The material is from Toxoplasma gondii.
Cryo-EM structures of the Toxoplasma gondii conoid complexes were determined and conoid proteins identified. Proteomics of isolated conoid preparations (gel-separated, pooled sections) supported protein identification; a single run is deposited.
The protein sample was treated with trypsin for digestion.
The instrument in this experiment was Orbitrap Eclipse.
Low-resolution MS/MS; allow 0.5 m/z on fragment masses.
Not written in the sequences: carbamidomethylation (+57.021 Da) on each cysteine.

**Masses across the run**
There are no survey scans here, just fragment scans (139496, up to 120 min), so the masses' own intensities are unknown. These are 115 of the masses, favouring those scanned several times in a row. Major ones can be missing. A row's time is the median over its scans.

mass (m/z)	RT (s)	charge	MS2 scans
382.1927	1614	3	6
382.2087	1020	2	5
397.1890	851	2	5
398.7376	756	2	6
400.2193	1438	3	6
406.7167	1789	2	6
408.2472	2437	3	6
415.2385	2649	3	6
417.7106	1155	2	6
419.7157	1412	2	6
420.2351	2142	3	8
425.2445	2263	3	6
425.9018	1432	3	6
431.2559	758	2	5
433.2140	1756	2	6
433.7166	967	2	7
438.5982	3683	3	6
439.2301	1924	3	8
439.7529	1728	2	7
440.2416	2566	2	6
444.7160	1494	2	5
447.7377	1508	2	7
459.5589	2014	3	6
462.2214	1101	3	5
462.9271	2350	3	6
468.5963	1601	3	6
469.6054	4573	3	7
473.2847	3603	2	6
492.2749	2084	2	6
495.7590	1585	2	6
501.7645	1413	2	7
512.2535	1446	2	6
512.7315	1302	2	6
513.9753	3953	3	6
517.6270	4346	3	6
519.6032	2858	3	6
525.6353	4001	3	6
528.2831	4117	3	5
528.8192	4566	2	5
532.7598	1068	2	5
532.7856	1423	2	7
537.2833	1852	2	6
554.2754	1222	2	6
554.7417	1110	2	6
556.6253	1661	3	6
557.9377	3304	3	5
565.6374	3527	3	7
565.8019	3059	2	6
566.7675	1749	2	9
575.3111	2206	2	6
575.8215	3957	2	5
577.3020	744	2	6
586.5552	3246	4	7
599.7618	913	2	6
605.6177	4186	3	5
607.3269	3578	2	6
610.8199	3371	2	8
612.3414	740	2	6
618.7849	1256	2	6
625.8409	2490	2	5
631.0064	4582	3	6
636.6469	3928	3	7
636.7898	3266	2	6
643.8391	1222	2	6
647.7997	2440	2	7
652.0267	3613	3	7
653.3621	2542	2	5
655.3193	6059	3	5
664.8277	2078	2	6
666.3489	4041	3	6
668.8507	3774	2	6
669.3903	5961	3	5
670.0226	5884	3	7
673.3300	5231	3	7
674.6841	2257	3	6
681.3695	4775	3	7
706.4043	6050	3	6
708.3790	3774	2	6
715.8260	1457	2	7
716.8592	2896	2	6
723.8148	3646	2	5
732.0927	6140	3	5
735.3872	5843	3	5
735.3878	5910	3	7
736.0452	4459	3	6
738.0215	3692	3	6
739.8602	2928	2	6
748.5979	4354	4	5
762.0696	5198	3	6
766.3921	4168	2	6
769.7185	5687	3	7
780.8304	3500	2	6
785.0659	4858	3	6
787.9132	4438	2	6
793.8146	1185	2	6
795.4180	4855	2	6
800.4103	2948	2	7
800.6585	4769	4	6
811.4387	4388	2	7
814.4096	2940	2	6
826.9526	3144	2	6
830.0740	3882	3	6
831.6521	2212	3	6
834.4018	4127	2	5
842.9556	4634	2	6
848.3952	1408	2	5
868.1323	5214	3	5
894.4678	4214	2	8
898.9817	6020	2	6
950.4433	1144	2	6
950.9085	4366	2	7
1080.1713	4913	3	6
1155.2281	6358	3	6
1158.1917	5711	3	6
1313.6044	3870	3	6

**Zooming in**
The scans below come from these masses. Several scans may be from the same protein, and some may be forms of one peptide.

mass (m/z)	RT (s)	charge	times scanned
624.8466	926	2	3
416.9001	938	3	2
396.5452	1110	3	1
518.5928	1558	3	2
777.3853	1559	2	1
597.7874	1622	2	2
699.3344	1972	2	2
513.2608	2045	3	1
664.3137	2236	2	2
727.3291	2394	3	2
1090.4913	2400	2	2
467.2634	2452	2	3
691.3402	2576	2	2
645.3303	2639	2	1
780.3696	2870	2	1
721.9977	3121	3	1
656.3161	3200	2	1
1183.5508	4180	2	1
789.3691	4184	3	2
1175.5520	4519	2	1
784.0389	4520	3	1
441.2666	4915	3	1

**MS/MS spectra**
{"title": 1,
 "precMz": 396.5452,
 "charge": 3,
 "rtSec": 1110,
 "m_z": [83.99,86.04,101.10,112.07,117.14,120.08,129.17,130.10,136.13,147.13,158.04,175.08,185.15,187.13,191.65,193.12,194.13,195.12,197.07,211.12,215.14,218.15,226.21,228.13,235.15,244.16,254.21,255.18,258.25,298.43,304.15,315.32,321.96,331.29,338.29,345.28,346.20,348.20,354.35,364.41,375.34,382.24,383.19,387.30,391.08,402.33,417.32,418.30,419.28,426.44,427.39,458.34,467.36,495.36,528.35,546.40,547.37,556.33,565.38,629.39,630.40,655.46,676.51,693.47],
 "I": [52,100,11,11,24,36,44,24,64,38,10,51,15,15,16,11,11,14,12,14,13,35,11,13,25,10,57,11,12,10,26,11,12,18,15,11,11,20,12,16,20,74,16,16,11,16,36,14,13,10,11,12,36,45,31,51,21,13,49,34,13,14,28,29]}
Match: RPQIM(+15.99)ELER (confidence 99%)
Explained peaks:
y1	175.08
y2	304.15
y3	417.32
y4	546.40
y5	693.47
b2	254.21
b3	382.24
b3²⁺	191.65
b4	495.36
b5²⁺	321.96
a1	129.17
a2	226.21
immonium L/I	86.04
b3 iso1	383.19
y3 iso1	418.30
y4 iso1	547.37

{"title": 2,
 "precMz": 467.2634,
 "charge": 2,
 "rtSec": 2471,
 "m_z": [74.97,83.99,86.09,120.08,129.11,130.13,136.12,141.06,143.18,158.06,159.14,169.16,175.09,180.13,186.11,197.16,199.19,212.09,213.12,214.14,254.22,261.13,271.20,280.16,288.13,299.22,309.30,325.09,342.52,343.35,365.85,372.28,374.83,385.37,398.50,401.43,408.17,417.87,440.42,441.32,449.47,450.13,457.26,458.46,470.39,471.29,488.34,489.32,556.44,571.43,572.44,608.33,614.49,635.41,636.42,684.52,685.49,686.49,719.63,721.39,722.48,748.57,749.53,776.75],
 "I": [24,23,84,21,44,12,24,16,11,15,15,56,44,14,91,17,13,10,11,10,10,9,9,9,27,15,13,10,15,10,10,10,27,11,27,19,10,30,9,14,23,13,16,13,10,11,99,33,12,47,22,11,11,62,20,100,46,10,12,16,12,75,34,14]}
Match: GQLM(+15.99)SLLR (confidence 99%)
Explained peaks:
y1	175.09
y2	288.13
y3	401.43
y4	488.34
y5	635.41
y6	748.57
y6²⁺	374.83
b2	186.11
b3	299.22
b2-NH3	169.16
a2 or y1-NH3	158.06
a3 or y2-NH3	271.20
immonium L/I	86.09
y4 iso1	489.32
y5 iso1	636.42
y6 iso1	749.53

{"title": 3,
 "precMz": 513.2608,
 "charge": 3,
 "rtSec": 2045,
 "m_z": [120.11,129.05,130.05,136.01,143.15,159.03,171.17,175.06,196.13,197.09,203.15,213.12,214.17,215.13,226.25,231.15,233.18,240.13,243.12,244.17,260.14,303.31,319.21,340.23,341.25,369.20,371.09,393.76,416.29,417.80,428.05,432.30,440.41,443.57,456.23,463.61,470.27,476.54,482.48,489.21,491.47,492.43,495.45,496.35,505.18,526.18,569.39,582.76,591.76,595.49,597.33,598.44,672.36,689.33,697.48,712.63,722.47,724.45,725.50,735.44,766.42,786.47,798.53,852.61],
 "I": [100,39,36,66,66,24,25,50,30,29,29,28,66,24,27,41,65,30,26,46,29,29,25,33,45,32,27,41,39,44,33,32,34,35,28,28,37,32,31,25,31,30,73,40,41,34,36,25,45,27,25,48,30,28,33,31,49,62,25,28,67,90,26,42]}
Match: QEVMVVQEYEKR (confidence 99%)
Explained peaks:
y1	175.06
y2	303.31
y3	432.30
y4	595.49
y5	724.45
y6	852.61
y7²⁺	476.54
y8²⁺	526.18
y9²⁺	591.76
b2-H2O	240.13
immonium Y	136.01
y5 iso1	725.50

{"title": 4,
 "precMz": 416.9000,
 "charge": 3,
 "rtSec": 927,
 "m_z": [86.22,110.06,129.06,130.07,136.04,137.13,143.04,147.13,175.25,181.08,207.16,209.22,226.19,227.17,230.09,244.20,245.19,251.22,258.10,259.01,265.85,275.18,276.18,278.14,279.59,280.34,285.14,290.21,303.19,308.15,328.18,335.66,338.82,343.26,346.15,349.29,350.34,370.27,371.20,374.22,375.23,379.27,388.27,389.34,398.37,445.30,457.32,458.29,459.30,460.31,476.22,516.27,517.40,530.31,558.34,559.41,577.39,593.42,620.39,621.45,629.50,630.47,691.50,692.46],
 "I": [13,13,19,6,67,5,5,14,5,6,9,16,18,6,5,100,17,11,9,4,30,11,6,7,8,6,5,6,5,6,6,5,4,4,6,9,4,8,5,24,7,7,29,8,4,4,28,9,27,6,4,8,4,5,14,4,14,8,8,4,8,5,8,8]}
Match: IHHAVAYGGVPK (confidence 99%)
Explained peaks:
y1	147.13
y2	244.20
y3	343.26
y5	457.32
y6	620.39
y7	691.50
b2	251.22
b3	388.27
b4	459.30
b5	558.34
b6	629.50
y2-H2O	226.19
b3-H2O	370.27
immonium L/I	86.22
immonium H	110.06
immonium Y	136.04
b3 iso1	389.34
y5 iso1	458.29
b4 iso1	460.31
b5 iso1	559.41
y6 iso1	621.45

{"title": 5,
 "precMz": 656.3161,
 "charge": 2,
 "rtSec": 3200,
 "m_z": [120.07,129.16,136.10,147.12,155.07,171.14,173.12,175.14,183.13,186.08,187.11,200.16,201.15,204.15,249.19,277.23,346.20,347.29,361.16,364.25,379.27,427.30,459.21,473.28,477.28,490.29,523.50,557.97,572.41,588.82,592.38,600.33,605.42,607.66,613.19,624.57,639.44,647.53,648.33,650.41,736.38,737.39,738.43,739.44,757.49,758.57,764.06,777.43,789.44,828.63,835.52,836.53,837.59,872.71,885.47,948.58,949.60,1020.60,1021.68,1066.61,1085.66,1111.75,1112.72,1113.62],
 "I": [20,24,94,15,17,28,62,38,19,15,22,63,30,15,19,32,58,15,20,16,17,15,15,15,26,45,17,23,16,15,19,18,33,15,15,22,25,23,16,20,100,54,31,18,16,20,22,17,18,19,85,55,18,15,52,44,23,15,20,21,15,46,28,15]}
Match: VTYLVMDEADR (confidence 99%)
Explained peaks:
y1	175.14
y3	361.16
y4	490.29
y5	605.42
y6	736.38
y7	835.52
y8	948.58
y9	1111.75
b3	364.25
b4	477.28
y4-NH3	473.28
b2-H2O	183.13
b3-H2O	346.20
b4-H2O	459.21
a2	173.12
parent-H2O²⁺	647.53
immonium Y	136.10
y6 iso1	737.39
y7 iso1	836.53
y8 iso1	949.60
y9 iso1	1112.72

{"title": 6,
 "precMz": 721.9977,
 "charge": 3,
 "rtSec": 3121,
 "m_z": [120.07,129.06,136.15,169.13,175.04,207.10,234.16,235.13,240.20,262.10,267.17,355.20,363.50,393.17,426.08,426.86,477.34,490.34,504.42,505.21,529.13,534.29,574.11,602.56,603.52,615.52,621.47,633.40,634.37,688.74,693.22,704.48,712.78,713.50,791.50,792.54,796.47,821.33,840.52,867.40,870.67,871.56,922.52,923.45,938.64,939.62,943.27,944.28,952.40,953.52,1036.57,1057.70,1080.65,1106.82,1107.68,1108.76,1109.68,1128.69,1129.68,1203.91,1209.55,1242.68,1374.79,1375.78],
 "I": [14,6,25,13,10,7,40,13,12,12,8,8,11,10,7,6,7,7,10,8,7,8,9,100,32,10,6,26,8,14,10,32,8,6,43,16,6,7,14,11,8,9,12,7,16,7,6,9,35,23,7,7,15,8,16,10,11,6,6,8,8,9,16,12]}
Match: NFYVEHPAVANMSAEEAER (confidence 99%)
Explained peaks:
y4	504.42
y5	633.40
y6	704.48
y7	791.50
y8	922.52
y9	1036.57
y10	1107.68
y13	1374.79
y15²⁺	821.33
y16²⁺	870.67
y17²⁺	952.40
b2	262.10
b9	1057.70
b10	1128.69
b11	1242.68
y17-H2O²⁺	943.27
a2	234.16
immonium F	120.07
immonium Y	136.15
y5 iso1	634.37
y7 iso1	792.54
y8 iso1	923.45
y10 iso1	1108.76
y13 iso1	1375.78

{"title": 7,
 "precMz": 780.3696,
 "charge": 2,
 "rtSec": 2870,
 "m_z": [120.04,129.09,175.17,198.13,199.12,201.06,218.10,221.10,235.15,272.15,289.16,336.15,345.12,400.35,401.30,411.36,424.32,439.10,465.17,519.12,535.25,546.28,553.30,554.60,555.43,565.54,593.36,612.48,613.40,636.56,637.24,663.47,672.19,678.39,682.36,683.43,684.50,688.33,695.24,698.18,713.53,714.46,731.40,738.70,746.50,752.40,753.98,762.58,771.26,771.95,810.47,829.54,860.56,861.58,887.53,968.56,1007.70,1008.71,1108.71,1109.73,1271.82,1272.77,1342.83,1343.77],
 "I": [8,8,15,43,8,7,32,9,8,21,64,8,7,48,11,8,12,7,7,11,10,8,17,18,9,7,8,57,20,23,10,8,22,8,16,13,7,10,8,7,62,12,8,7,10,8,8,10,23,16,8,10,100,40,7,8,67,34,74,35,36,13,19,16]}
Match: GCAYTFFTPDKPR (confidence 99%)
Explained peaks:
y1	175.17
y3	400.35
y5	612.48
y6	713.53
y7	860.56
y8	1007.70
y9	1108.71
y10	1271.82
y10²⁺	636.56
y11	1342.83
y11²⁺	672.19
b2	218.10
b3	289.16
b5	553.30
b2-NH3	201.06
b5-H2O	535.25
b6-H2O	682.36
a4	424.32
y2 or b3-NH3	272.15
parent-H2O²⁺	771.26
immonium F	120.04
y3 iso1	401.30
y5 iso1	613.40
y6 iso1	714.46
y7 iso1	861.58
y8 iso1	1008.71
y9 iso1	1109.73
y10 iso1	1272.77
y11 iso1	1343.77

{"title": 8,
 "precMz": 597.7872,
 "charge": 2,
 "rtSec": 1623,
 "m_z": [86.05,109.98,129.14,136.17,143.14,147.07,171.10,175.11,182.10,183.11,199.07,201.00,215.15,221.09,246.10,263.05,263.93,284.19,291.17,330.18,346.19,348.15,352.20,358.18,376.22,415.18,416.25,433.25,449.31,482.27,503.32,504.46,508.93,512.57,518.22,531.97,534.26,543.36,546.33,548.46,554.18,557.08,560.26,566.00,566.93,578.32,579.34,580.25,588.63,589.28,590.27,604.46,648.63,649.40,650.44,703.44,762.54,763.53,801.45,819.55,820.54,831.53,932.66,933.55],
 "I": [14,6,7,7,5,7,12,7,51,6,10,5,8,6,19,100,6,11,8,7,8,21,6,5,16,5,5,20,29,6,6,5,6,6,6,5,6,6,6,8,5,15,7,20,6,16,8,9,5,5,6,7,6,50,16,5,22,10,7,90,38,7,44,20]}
Match: DM(+15.99)IGIAETGSGK (confidence 99%)
Explained peaks:
y1	147.07
y3	291.17
y5	449.31
y6	578.32
y7	649.40
y8	762.54
y9	819.55
y10	932.66
b2	263.05
b3	376.22
b4	433.25
b5	546.33
y1-H2O	129.14
y4-H2O	330.18
y6-H2O	560.26
y9-H2O	801.45
b2-NH3	246.10
b3-H2O	358.18
b4-H2O	415.18
a3 or y4	348.15
immonium L/I	86.05
y6 iso1	579.34
y7 iso1	650.44
y8 iso1	763.53
y9 iso1	820.54
y10 iso1	933.55

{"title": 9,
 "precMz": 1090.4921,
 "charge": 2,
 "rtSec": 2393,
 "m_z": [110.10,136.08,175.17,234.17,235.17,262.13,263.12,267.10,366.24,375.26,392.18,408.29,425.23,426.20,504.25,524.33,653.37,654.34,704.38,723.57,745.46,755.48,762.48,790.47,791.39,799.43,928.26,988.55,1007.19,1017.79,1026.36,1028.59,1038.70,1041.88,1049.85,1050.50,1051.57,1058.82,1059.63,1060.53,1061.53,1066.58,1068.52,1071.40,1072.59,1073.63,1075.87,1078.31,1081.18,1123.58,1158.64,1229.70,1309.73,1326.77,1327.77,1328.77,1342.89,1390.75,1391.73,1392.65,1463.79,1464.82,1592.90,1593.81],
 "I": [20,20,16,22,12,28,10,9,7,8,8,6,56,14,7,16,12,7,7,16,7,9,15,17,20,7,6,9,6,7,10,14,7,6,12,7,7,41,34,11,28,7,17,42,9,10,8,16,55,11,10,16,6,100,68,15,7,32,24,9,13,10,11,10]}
Relative to scan 6, this peptide measures about 16.00 Da heavier. Shared peaks include scan 6's b2, y4, y6 and y7. Moved by the same mass: scan 6's y10 to 1123.58, y13 to 1390.75.
Match: NFYVEHPAVANM(+15.99)SAEEAER (confidence 99%)
Explained peaks:
y1	175.17
y3	375.26
y4	504.25
y6	704.38
y7	791.39
y10	1123.58
y13	1390.75
b2	262.13
b3	425.23
b4	524.33
b5	653.37
b6	790.47
y14-H2O²⁺	755.48
b3-NH3	408.29
a2	234.17
a6	762.48
parent-H2O²⁺	1081.18
immonium H	110.10
immonium Y	136.08
b3 iso1	426.20
b5 iso1	654.34
y13 iso1	1391.73

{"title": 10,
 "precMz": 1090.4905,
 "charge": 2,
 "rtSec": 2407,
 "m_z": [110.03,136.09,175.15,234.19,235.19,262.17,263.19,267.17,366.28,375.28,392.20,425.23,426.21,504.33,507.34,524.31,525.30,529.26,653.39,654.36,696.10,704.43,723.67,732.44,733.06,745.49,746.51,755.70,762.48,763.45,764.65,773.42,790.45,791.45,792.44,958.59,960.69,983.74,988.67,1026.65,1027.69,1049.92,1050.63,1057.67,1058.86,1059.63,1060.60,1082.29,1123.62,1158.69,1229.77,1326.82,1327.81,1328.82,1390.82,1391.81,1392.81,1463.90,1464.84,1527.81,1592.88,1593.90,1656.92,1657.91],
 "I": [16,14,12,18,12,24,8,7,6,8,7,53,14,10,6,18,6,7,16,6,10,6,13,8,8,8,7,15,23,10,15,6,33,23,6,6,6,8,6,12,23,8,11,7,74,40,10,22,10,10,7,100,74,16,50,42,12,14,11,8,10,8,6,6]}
The same precursor as scan 9 and at about the same time. The peaks in common include that scan's b6, y1, y3, y4, y6, y7, y10 and y13.
Match: NFYVEHPAVANM(+15.99)SAEEAER (confidence 99%)
Explained peaks:
y1	175.15
y3	375.28
y4	504.33
y6	704.43
y7	791.45
y10	1123.62
y13	1390.82
y13²⁺	696.10
y14	1527.81
y14²⁺	764.65
y15	1656.92
b2	262.17
b3	425.23
b4	524.31
b5	653.39
b6	790.45
b8	958.59
b9	1057.67
b9²⁺	529.26
b4-NH3	507.34
a2	234.19
a6	762.48
immonium H	110.03
immonium Y	136.09
b3 iso1	426.21
b4 iso1	525.30
b5 iso1	654.36
y7 iso1	792.44
y13 iso1	1391.81
y15 iso1	1657.91

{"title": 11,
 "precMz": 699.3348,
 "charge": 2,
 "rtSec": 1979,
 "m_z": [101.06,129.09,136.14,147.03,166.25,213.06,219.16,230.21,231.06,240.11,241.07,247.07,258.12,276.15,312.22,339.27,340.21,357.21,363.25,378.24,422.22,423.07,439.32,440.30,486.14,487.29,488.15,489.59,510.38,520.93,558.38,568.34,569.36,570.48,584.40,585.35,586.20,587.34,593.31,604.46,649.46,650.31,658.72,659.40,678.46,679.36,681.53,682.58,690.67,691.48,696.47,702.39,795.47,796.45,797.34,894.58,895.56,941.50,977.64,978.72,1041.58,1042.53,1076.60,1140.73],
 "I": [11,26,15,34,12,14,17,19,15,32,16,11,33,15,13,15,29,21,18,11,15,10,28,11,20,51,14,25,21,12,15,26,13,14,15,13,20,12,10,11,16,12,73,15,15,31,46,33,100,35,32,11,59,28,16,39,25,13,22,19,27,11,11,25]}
Match: QEVM(+15.99)VVQEYEK (confidence 99%)
Explained peaks:
y1	147.03
y2	276.15
y3	439.32
y4	568.34
y5	696.47
y6	795.47
y7	894.58
y8	1041.58
y9	1140.73
b2	258.12
b3	357.21
b6	702.39
y1-H2O	129.09
y3-NH3	422.22
y5-NH3	679.36
b2-H2O	240.11
b3-H2O	339.27
b3-NH3	340.21
b4-NH3	487.29
b8-H2O	941.50
a1	101.06
a2	230.21
parent-H2O²⁺	690.67
immonium Y	136.14
y3 iso1	440.30
b4-NH3 iso1	488.15
y4 iso1	569.36
y6 iso1	796.45
y7 iso1	895.56
y8 iso1	1042.53

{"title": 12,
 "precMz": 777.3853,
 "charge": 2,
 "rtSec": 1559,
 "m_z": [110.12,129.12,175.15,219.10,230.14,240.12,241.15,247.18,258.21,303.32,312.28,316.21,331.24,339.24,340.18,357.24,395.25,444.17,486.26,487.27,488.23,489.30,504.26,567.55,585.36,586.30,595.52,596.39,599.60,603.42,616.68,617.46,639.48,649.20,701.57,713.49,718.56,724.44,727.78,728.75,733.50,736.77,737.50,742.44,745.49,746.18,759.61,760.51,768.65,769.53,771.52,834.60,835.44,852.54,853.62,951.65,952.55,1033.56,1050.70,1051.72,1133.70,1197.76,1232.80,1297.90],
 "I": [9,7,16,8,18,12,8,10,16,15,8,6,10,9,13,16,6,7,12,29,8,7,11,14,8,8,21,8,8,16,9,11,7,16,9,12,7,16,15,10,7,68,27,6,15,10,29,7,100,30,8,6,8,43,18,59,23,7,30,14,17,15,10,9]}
Compared with scan 3, this peptide measures about 16.00 Da heavier. Recurring here: that scan's y1, y2, y4, y5 and y6. Moved by the same mass, divided by the ion's charge: scan 3's y9²⁺ to 599.60.
Match: QEVM(+15.99)VVQEYEKR (confidence 99%)
Explained peaks:
y1	175.15
y2	303.32
y4	595.52
y5	724.44
y6	852.54
y7	951.65
y8	1050.70
y9	1197.76
y9²⁺	599.60
y10²⁺	649.20
y11²⁺	713.49
b2	258.21
b3	357.24
b4	504.26
b5	603.42
y6-H2O	834.60
y6-NH3	835.44
y8-NH3	1033.56
b2-H2O	240.12
b3-H2O	339.24
b3-NH3	340.18
b4-H2O	486.26
b4-NH3	487.27
b5-H2O	585.36
b5-NH3	586.30
a2	230.14
parent-H2O²⁺	768.65
b4-NH3 iso1	488.23
y4 iso1	596.39
y6 iso1	853.62
y7 iso1	952.55
y8 iso1	1051.72

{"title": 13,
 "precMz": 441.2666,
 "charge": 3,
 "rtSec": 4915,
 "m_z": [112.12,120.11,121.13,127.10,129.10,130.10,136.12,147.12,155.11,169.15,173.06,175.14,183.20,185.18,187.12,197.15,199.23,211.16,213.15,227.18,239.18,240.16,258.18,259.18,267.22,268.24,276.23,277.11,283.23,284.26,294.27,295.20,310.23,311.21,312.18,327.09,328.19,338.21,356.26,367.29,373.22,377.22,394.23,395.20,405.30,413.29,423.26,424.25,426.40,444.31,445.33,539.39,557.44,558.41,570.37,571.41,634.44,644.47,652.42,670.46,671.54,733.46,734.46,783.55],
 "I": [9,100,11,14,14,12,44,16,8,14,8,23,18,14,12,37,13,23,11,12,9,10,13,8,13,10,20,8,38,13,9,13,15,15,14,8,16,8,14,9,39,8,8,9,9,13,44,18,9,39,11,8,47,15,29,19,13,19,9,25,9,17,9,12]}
Match: GDGPIVLILAPTR (confidence 99%)
Explained peaks:
y1	175.14
y2	276.23
y3	373.22
y4	444.31
y5	557.44
y6	670.46
y7	783.55
b2	173.06
b7	652.42
y2-H2O	258.18
y3-NH3	356.26
b2-H2O	155.11
b6 or y5-H2O	539.39
y4 iso1	445.33
y5 iso1	558.41
y6 iso1	671.54

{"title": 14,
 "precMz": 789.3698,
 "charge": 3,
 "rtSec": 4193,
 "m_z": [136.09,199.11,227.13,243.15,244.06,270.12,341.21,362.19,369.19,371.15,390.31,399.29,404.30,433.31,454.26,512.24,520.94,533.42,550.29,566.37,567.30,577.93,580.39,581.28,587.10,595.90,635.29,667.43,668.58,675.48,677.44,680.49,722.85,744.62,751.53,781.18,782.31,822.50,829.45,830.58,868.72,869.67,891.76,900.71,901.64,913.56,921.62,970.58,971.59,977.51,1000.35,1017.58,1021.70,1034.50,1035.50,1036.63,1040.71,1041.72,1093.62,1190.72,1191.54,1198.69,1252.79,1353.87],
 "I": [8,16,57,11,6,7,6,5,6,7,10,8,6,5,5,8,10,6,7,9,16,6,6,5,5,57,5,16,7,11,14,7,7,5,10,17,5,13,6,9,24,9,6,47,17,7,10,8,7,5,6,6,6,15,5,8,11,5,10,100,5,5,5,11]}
Match: GANQPVPPELESLGM(+15.99)YSSSSSGR (confidence 90%)
Explained peaks:
y6	580.39
y7	667.43
y8	830.58
y9	977.51
y10	1034.50
y17²⁺	900.71
b3	243.15
b4	371.15
b6	567.30
b6-NH3	550.29
immonium Y	136.09
y7 iso1	668.58
y10 iso1	1035.50

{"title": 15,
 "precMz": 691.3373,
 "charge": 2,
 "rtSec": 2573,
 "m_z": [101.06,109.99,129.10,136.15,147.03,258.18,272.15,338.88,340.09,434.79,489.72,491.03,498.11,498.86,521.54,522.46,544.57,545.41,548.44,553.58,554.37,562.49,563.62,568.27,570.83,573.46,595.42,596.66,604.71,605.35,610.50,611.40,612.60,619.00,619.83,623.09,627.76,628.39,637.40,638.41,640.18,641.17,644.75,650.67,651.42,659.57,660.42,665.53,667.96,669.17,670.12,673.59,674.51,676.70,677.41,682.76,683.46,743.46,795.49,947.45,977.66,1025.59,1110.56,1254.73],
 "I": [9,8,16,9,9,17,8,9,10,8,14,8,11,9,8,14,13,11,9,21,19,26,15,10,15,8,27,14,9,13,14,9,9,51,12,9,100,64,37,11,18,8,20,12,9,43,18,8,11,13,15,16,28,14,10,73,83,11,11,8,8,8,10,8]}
Against scan 11, the neutral mass is about 15.99 Da lighter. The peaks in common include that scan's b2, y1, y4 and y6. Moved by the same mass: that scan's y8 to 1025.59.
Match: QEVMVVQEYEK (confidence 90%)
Explained peaks:
y1	147.03
y4	568.27
y6	795.49
y8	1025.59
y10²⁺	627.76
b2	258.18
y1-H2O	129.10
b3-NH3	340.09
a1	101.06
parent-H2O²⁺	682.76
immonium Y	136.15

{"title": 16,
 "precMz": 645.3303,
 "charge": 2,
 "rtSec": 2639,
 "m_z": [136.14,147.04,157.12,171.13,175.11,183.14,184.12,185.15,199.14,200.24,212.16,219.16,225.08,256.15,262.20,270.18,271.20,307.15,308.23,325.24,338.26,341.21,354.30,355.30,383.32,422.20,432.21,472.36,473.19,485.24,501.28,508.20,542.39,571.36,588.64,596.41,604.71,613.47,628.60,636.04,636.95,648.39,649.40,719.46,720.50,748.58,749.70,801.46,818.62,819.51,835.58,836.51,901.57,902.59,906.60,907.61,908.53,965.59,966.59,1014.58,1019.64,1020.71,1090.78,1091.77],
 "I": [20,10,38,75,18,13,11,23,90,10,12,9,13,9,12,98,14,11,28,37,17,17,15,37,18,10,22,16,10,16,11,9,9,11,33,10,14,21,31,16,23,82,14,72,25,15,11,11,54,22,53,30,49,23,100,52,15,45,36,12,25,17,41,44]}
Match: NPIM(+15.99)VATDVASR (confidence 99%)
Explained peaks:
y1	175.11
y2	262.20
y4	432.21
y6	648.39
y7	719.46
y8	818.62
y9	965.59
y11²⁺	588.64
b2	212.16
b3	325.24
b4	472.36
b5	571.36
y1-H2O	157.12
y8-NH3	801.46
b3-NH3	308.23
y6 iso1	649.40
y7 iso1	720.50
y8 iso1	819.51

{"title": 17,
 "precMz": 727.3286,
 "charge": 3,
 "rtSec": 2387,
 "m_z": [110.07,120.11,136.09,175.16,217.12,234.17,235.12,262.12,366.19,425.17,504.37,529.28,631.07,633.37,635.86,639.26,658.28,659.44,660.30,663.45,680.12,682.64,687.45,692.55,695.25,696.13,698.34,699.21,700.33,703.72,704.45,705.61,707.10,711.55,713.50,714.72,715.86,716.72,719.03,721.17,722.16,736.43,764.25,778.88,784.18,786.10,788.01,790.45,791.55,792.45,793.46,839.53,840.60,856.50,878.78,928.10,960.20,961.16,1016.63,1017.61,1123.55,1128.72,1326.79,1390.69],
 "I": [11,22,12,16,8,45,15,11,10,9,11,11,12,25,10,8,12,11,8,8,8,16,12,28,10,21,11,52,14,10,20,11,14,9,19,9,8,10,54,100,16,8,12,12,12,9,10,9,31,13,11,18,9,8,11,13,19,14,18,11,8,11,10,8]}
The same neutral mass as scan 10, at another charge and at about the same time. The peaks in common include that scan's b9²⁺, y1, y4, y6, y7, y10, y13 and y13²⁺.
Match: NFYVEHPAVANM(+15.99)SAEEAER (confidence 99%)
Explained peaks:
y1	175.16
y4	504.37
y5	633.37
y6	704.45
y7	791.55
y10	1123.55
y13	1390.69
y13²⁺	696.13
y16²⁺	878.78
y17²⁺	960.20
b2	262.12
b3	425.17
b6	790.45
b9²⁺	529.28
b10	1128.72
y12-NH3²⁺	639.26
a2	234.17
parent-H2O³⁺	721.17
immonium H	110.07
immonium F	120.11
immonium Y	136.09
y6 iso1	705.61
y7 iso1	792.45

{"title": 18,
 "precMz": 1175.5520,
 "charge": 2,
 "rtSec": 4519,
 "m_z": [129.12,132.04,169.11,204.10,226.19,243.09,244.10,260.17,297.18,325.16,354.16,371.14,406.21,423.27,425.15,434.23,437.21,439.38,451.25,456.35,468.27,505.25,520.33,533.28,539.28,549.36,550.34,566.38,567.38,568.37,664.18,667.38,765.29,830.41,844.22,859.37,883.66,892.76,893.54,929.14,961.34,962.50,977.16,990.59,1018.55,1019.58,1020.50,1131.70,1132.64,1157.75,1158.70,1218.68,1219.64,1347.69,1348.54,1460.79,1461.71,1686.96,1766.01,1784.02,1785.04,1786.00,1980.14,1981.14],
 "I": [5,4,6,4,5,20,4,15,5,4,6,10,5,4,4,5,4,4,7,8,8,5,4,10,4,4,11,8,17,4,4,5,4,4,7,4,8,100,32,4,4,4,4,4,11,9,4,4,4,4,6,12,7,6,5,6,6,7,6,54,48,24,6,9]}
Relative to scan 14, this peptide measures about 16.00 Da lighter. Shared peaks include scan 14's b3, b4, b6, y7 and y8. Shifted by that mass, divided by the ion's charge: scan 14's y9 to 961.34, y10 to 1018.55, y17²⁺ to 892.76.
Match: GANQPVPPELESLGMYSSSSSGR (confidence 99%)
Explained peaks:
y4	406.21
y7	667.38
y8	830.41
y9	961.34
y10	1018.55
y11	1131.70
y11²⁺	566.38
y12	1218.68
y13	1347.69
y14	1460.79
y16	1686.96
y16²⁺	844.22
y17	1784.02
y17²⁺	892.76
y19	1980.14
y19²⁺	990.59
b2	129.12
b3	243.09
b4	371.14
b5	468.27
b6	567.38
b11	1132.64
y17-H2O	1766.01
y17-H2O²⁺	883.66
b3-NH3	226.19
b4-NH3	354.16
b5-NH3	451.25
b6-H2O	549.36
b6-NH3	550.34
a6	539.28
b6 iso1	568.37
y10 iso1	1019.58
y13 iso1	1348.54
y14 iso1	1461.71
y17 iso1	1785.04
y19 iso1	1981.14

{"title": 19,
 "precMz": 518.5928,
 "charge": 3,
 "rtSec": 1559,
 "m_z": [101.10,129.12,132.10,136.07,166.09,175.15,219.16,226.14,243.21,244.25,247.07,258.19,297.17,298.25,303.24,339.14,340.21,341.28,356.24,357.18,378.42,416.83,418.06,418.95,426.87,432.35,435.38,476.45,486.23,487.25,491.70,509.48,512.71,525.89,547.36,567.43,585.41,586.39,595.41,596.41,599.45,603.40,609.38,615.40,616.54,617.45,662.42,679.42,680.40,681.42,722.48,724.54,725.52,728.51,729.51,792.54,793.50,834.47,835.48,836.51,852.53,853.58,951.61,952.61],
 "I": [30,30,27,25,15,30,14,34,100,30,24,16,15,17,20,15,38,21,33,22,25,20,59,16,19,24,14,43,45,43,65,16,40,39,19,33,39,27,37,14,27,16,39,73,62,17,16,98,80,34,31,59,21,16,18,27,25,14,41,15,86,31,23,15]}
Same neutral mass as scan 12, in a different charge state and at about the same time. The peaks in common include that scan's b5, y1, y2, y4, y5, y6, y7 and y9²⁺.
Match: QEVM(+15.99)VVQEYEKR (confidence 99%)
Explained peaks:
y1	175.15
y2	303.24
y3	432.35
y4	595.41
y4²⁺	298.25
y5	724.54
y6	852.53
y6²⁺	426.87
y7	951.61
y7²⁺	476.45
y8²⁺	525.89
y9²⁺	599.45
b2	258.19
b5	603.40
a1	101.10
parent-H2O³⁺	512.71
immonium Y	136.07
y4 iso1	596.41
y5 iso1	725.52
y6 iso1	853.58
y7 iso1	952.61

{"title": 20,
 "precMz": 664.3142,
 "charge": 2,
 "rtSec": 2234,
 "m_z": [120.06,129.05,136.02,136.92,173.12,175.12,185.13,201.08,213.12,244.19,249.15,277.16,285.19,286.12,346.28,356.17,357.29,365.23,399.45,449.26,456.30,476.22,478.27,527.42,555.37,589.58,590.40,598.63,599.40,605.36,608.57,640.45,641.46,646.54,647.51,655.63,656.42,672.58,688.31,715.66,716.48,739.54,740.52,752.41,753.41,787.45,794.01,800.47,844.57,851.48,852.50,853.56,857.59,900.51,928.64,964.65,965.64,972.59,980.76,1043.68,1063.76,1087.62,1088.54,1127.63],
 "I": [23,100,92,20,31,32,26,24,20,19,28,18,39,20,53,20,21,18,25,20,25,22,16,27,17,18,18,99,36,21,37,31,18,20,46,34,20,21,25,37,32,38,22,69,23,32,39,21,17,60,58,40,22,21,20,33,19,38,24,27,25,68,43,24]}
Against scan 5, the neutral mass is about 16.00 Da heavier. Shared peaks include that scan's y1 and y5. Moved by the same mass: that scan's y6 to 752.41, y7 to 851.48, y8 to 964.65, y9 to 1127.63.
Match: VTYLVM(+15.99)DEADR (confidence 99%)
Explained peaks:
y1	175.12
y5	605.36
y6	752.41
y7	851.48
y8	964.65
y9	1127.63
b2	201.08
b3-H2O	346.28
a2	173.12
a4	449.26
parent-H2O²⁺	655.63
immonium Y	136.02
y6 iso1	753.41
y8 iso1	965.64

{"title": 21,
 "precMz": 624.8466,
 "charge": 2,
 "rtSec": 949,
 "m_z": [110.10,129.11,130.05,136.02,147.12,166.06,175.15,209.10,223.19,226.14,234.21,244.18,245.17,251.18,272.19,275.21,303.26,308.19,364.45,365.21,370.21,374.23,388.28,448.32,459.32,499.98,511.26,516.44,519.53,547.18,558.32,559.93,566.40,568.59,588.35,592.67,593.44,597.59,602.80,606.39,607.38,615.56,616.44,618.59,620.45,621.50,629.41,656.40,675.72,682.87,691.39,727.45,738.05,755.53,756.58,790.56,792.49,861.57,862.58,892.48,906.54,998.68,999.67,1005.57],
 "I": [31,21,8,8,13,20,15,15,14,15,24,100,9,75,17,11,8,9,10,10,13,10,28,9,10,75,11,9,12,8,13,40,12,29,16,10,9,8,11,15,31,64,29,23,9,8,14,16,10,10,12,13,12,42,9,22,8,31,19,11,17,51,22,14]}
Same neutral mass as scan 4, in a different charge state and at about the same time. Recurring here: scan 4's b3, b4, b5, b6, y1, y2, y6 and y7.
Match: IHHAVAYGGVPK (confidence 99%)
Explained peaks:
y1	147.12
y2	244.18
y6	620.45
y7	691.39
y8	790.56
y9	861.57
y10	998.68
y10²⁺	499.98
y11²⁺	568.59
b2	251.18
b3	388.28
b4	459.32
b5	558.32
b6	629.41
b7	792.49
b9	906.54
b10	1005.57
b3-H2O	370.21
a2	223.19
parent-H2O²⁺	615.56
immonium H	110.10
immonium Y	136.02
y9 iso1	862.58
y10 iso1	999.67

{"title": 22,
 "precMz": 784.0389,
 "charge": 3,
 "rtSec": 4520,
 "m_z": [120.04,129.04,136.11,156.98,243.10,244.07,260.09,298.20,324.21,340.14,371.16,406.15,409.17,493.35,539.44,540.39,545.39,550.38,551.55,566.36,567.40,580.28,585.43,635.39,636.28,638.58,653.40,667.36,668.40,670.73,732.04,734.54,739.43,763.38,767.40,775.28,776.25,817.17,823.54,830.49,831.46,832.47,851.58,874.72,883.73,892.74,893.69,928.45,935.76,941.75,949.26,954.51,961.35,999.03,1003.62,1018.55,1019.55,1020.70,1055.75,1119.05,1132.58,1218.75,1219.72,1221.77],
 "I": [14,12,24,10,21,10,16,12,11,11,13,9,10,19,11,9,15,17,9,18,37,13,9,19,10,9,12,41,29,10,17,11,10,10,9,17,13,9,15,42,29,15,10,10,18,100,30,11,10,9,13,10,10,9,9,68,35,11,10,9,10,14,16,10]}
The same neutral mass as scan 18, in a different charge state and at about the same time. Shared peaks include scan 18's b6, b11, y7, y8, y10, y11²⁺, y12 and y17²⁺.
Match: GANQPVPPELESLGMYSSSSSGR (confidence 99%)
Explained peaks:
y5	493.35
y6	580.28
y7	667.36
y8	830.49
y10	1018.55
y11²⁺	566.36
y12	1218.75
y17²⁺	892.74
b6	567.40
b10	1003.62
b11	1132.58
b12	1219.72
b6-NH3	550.38
a6	539.44
immonium Y	136.11
y10 iso1	1019.55

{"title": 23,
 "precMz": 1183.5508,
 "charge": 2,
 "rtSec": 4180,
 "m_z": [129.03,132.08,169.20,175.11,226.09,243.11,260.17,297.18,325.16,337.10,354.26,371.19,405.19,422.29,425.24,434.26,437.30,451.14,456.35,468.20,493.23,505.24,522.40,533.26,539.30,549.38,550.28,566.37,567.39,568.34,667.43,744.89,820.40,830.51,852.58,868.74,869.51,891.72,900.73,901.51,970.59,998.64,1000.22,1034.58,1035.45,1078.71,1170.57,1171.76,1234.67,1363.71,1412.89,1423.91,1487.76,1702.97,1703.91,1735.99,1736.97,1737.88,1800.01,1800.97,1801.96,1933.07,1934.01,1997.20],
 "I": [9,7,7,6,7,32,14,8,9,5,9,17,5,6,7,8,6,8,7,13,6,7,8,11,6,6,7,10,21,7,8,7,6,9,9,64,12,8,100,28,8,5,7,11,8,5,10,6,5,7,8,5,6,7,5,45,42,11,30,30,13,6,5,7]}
The same neutral mass as scan 14, at another charge and at about the same time. Recurring here: that scan's b3, b4, b6, y7, y8, y10 and y17²⁺.
Match: GANQPVPPELESLGM(+15.99)YSSSSSGR (confidence 99%)
Explained peaks:
y1	175.11
y5	493.23
y7	667.43
y8	830.51
y10	1034.58
y12	1234.67
y13	1363.71
y16	1702.97
y17	1800.01
y17²⁺	900.73
y19²⁺	998.64
b2	129.03
b3	243.11
b4	371.19
b5	468.20
b6	567.39
y17-H2O²⁺	891.72
b3-NH3	226.09
b4-NH3	354.26
b5-NH3	451.14
b6-H2O	549.38
b6-NH3	550.28
a6	539.30
a19	1933.07
b6 iso1	568.34
y10 iso1	1035.45
y16 iso1	1703.91
y17 iso1	1800.97

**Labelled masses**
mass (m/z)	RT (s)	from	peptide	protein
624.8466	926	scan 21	IHHAVAYGGVPK	DDX17
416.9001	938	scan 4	IHHAVAYGGVPK	DDX17
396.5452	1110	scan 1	RPQIM(+15.99)ELER	DDX17
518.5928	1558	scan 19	QEVM(+15.99)VVQEYEKR	DDX17
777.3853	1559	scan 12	QEVM(+15.99)VVQEYEKR	DDX17
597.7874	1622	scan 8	DM(+15.99)IGIAETGSGK	DDX17
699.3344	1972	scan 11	QEVM(+15.99)VVQEYEK	DDX17
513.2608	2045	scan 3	QEVMVVQEYEKR	DDX17
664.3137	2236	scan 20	VTYLVM(+15.99)DEADR	DDX17
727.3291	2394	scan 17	NFYVEHPAVANM(+15.99)SAEEAER	DDX17
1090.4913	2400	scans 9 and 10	NFYVEHPAVANM(+15.99)SAEEAER	DDX17
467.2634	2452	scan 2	GQLM(+15.99)SLLR	DDX17
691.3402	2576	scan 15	QEVMVVQEYEK	DDX17
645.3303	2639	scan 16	NPIM(+15.99)VATDVASR	DDX17
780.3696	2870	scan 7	GCAYTFFTPDKPR	DDX17
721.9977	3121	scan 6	NFYVEHPAVANMSAEEAER	DDX17
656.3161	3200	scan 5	VTYLVMDEADR	DDX17
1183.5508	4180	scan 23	GANQPVPPELESLGM(+15.99)YSSSSSGR	DDX17
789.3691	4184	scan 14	GANQPVPPELESLGM(+15.99)YSSSSSGR	DDX17
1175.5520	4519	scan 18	GANQPVPPELESLGMYSSSSSGR	DDX17
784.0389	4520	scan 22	GANQPVPPELESLGMYSSSSSGR	DDX17
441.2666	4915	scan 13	GDGPIVLILAPTR	DDX17

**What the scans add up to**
- Scans 1, 2, 3, 4, 5, 6, 7, 8, 9, 10, 11, 12, 13, 14, 15, 16, 17, 18, 19, 20, 21, 22 and 23: 12 peptides of RNA helicase (DDX17, S8EZK1). These scans cover residues 91-109, 168-179, 200-212, 231-251, 277-287, 351-370, 426-437, 473-485 and 496-518 of its 550 residues.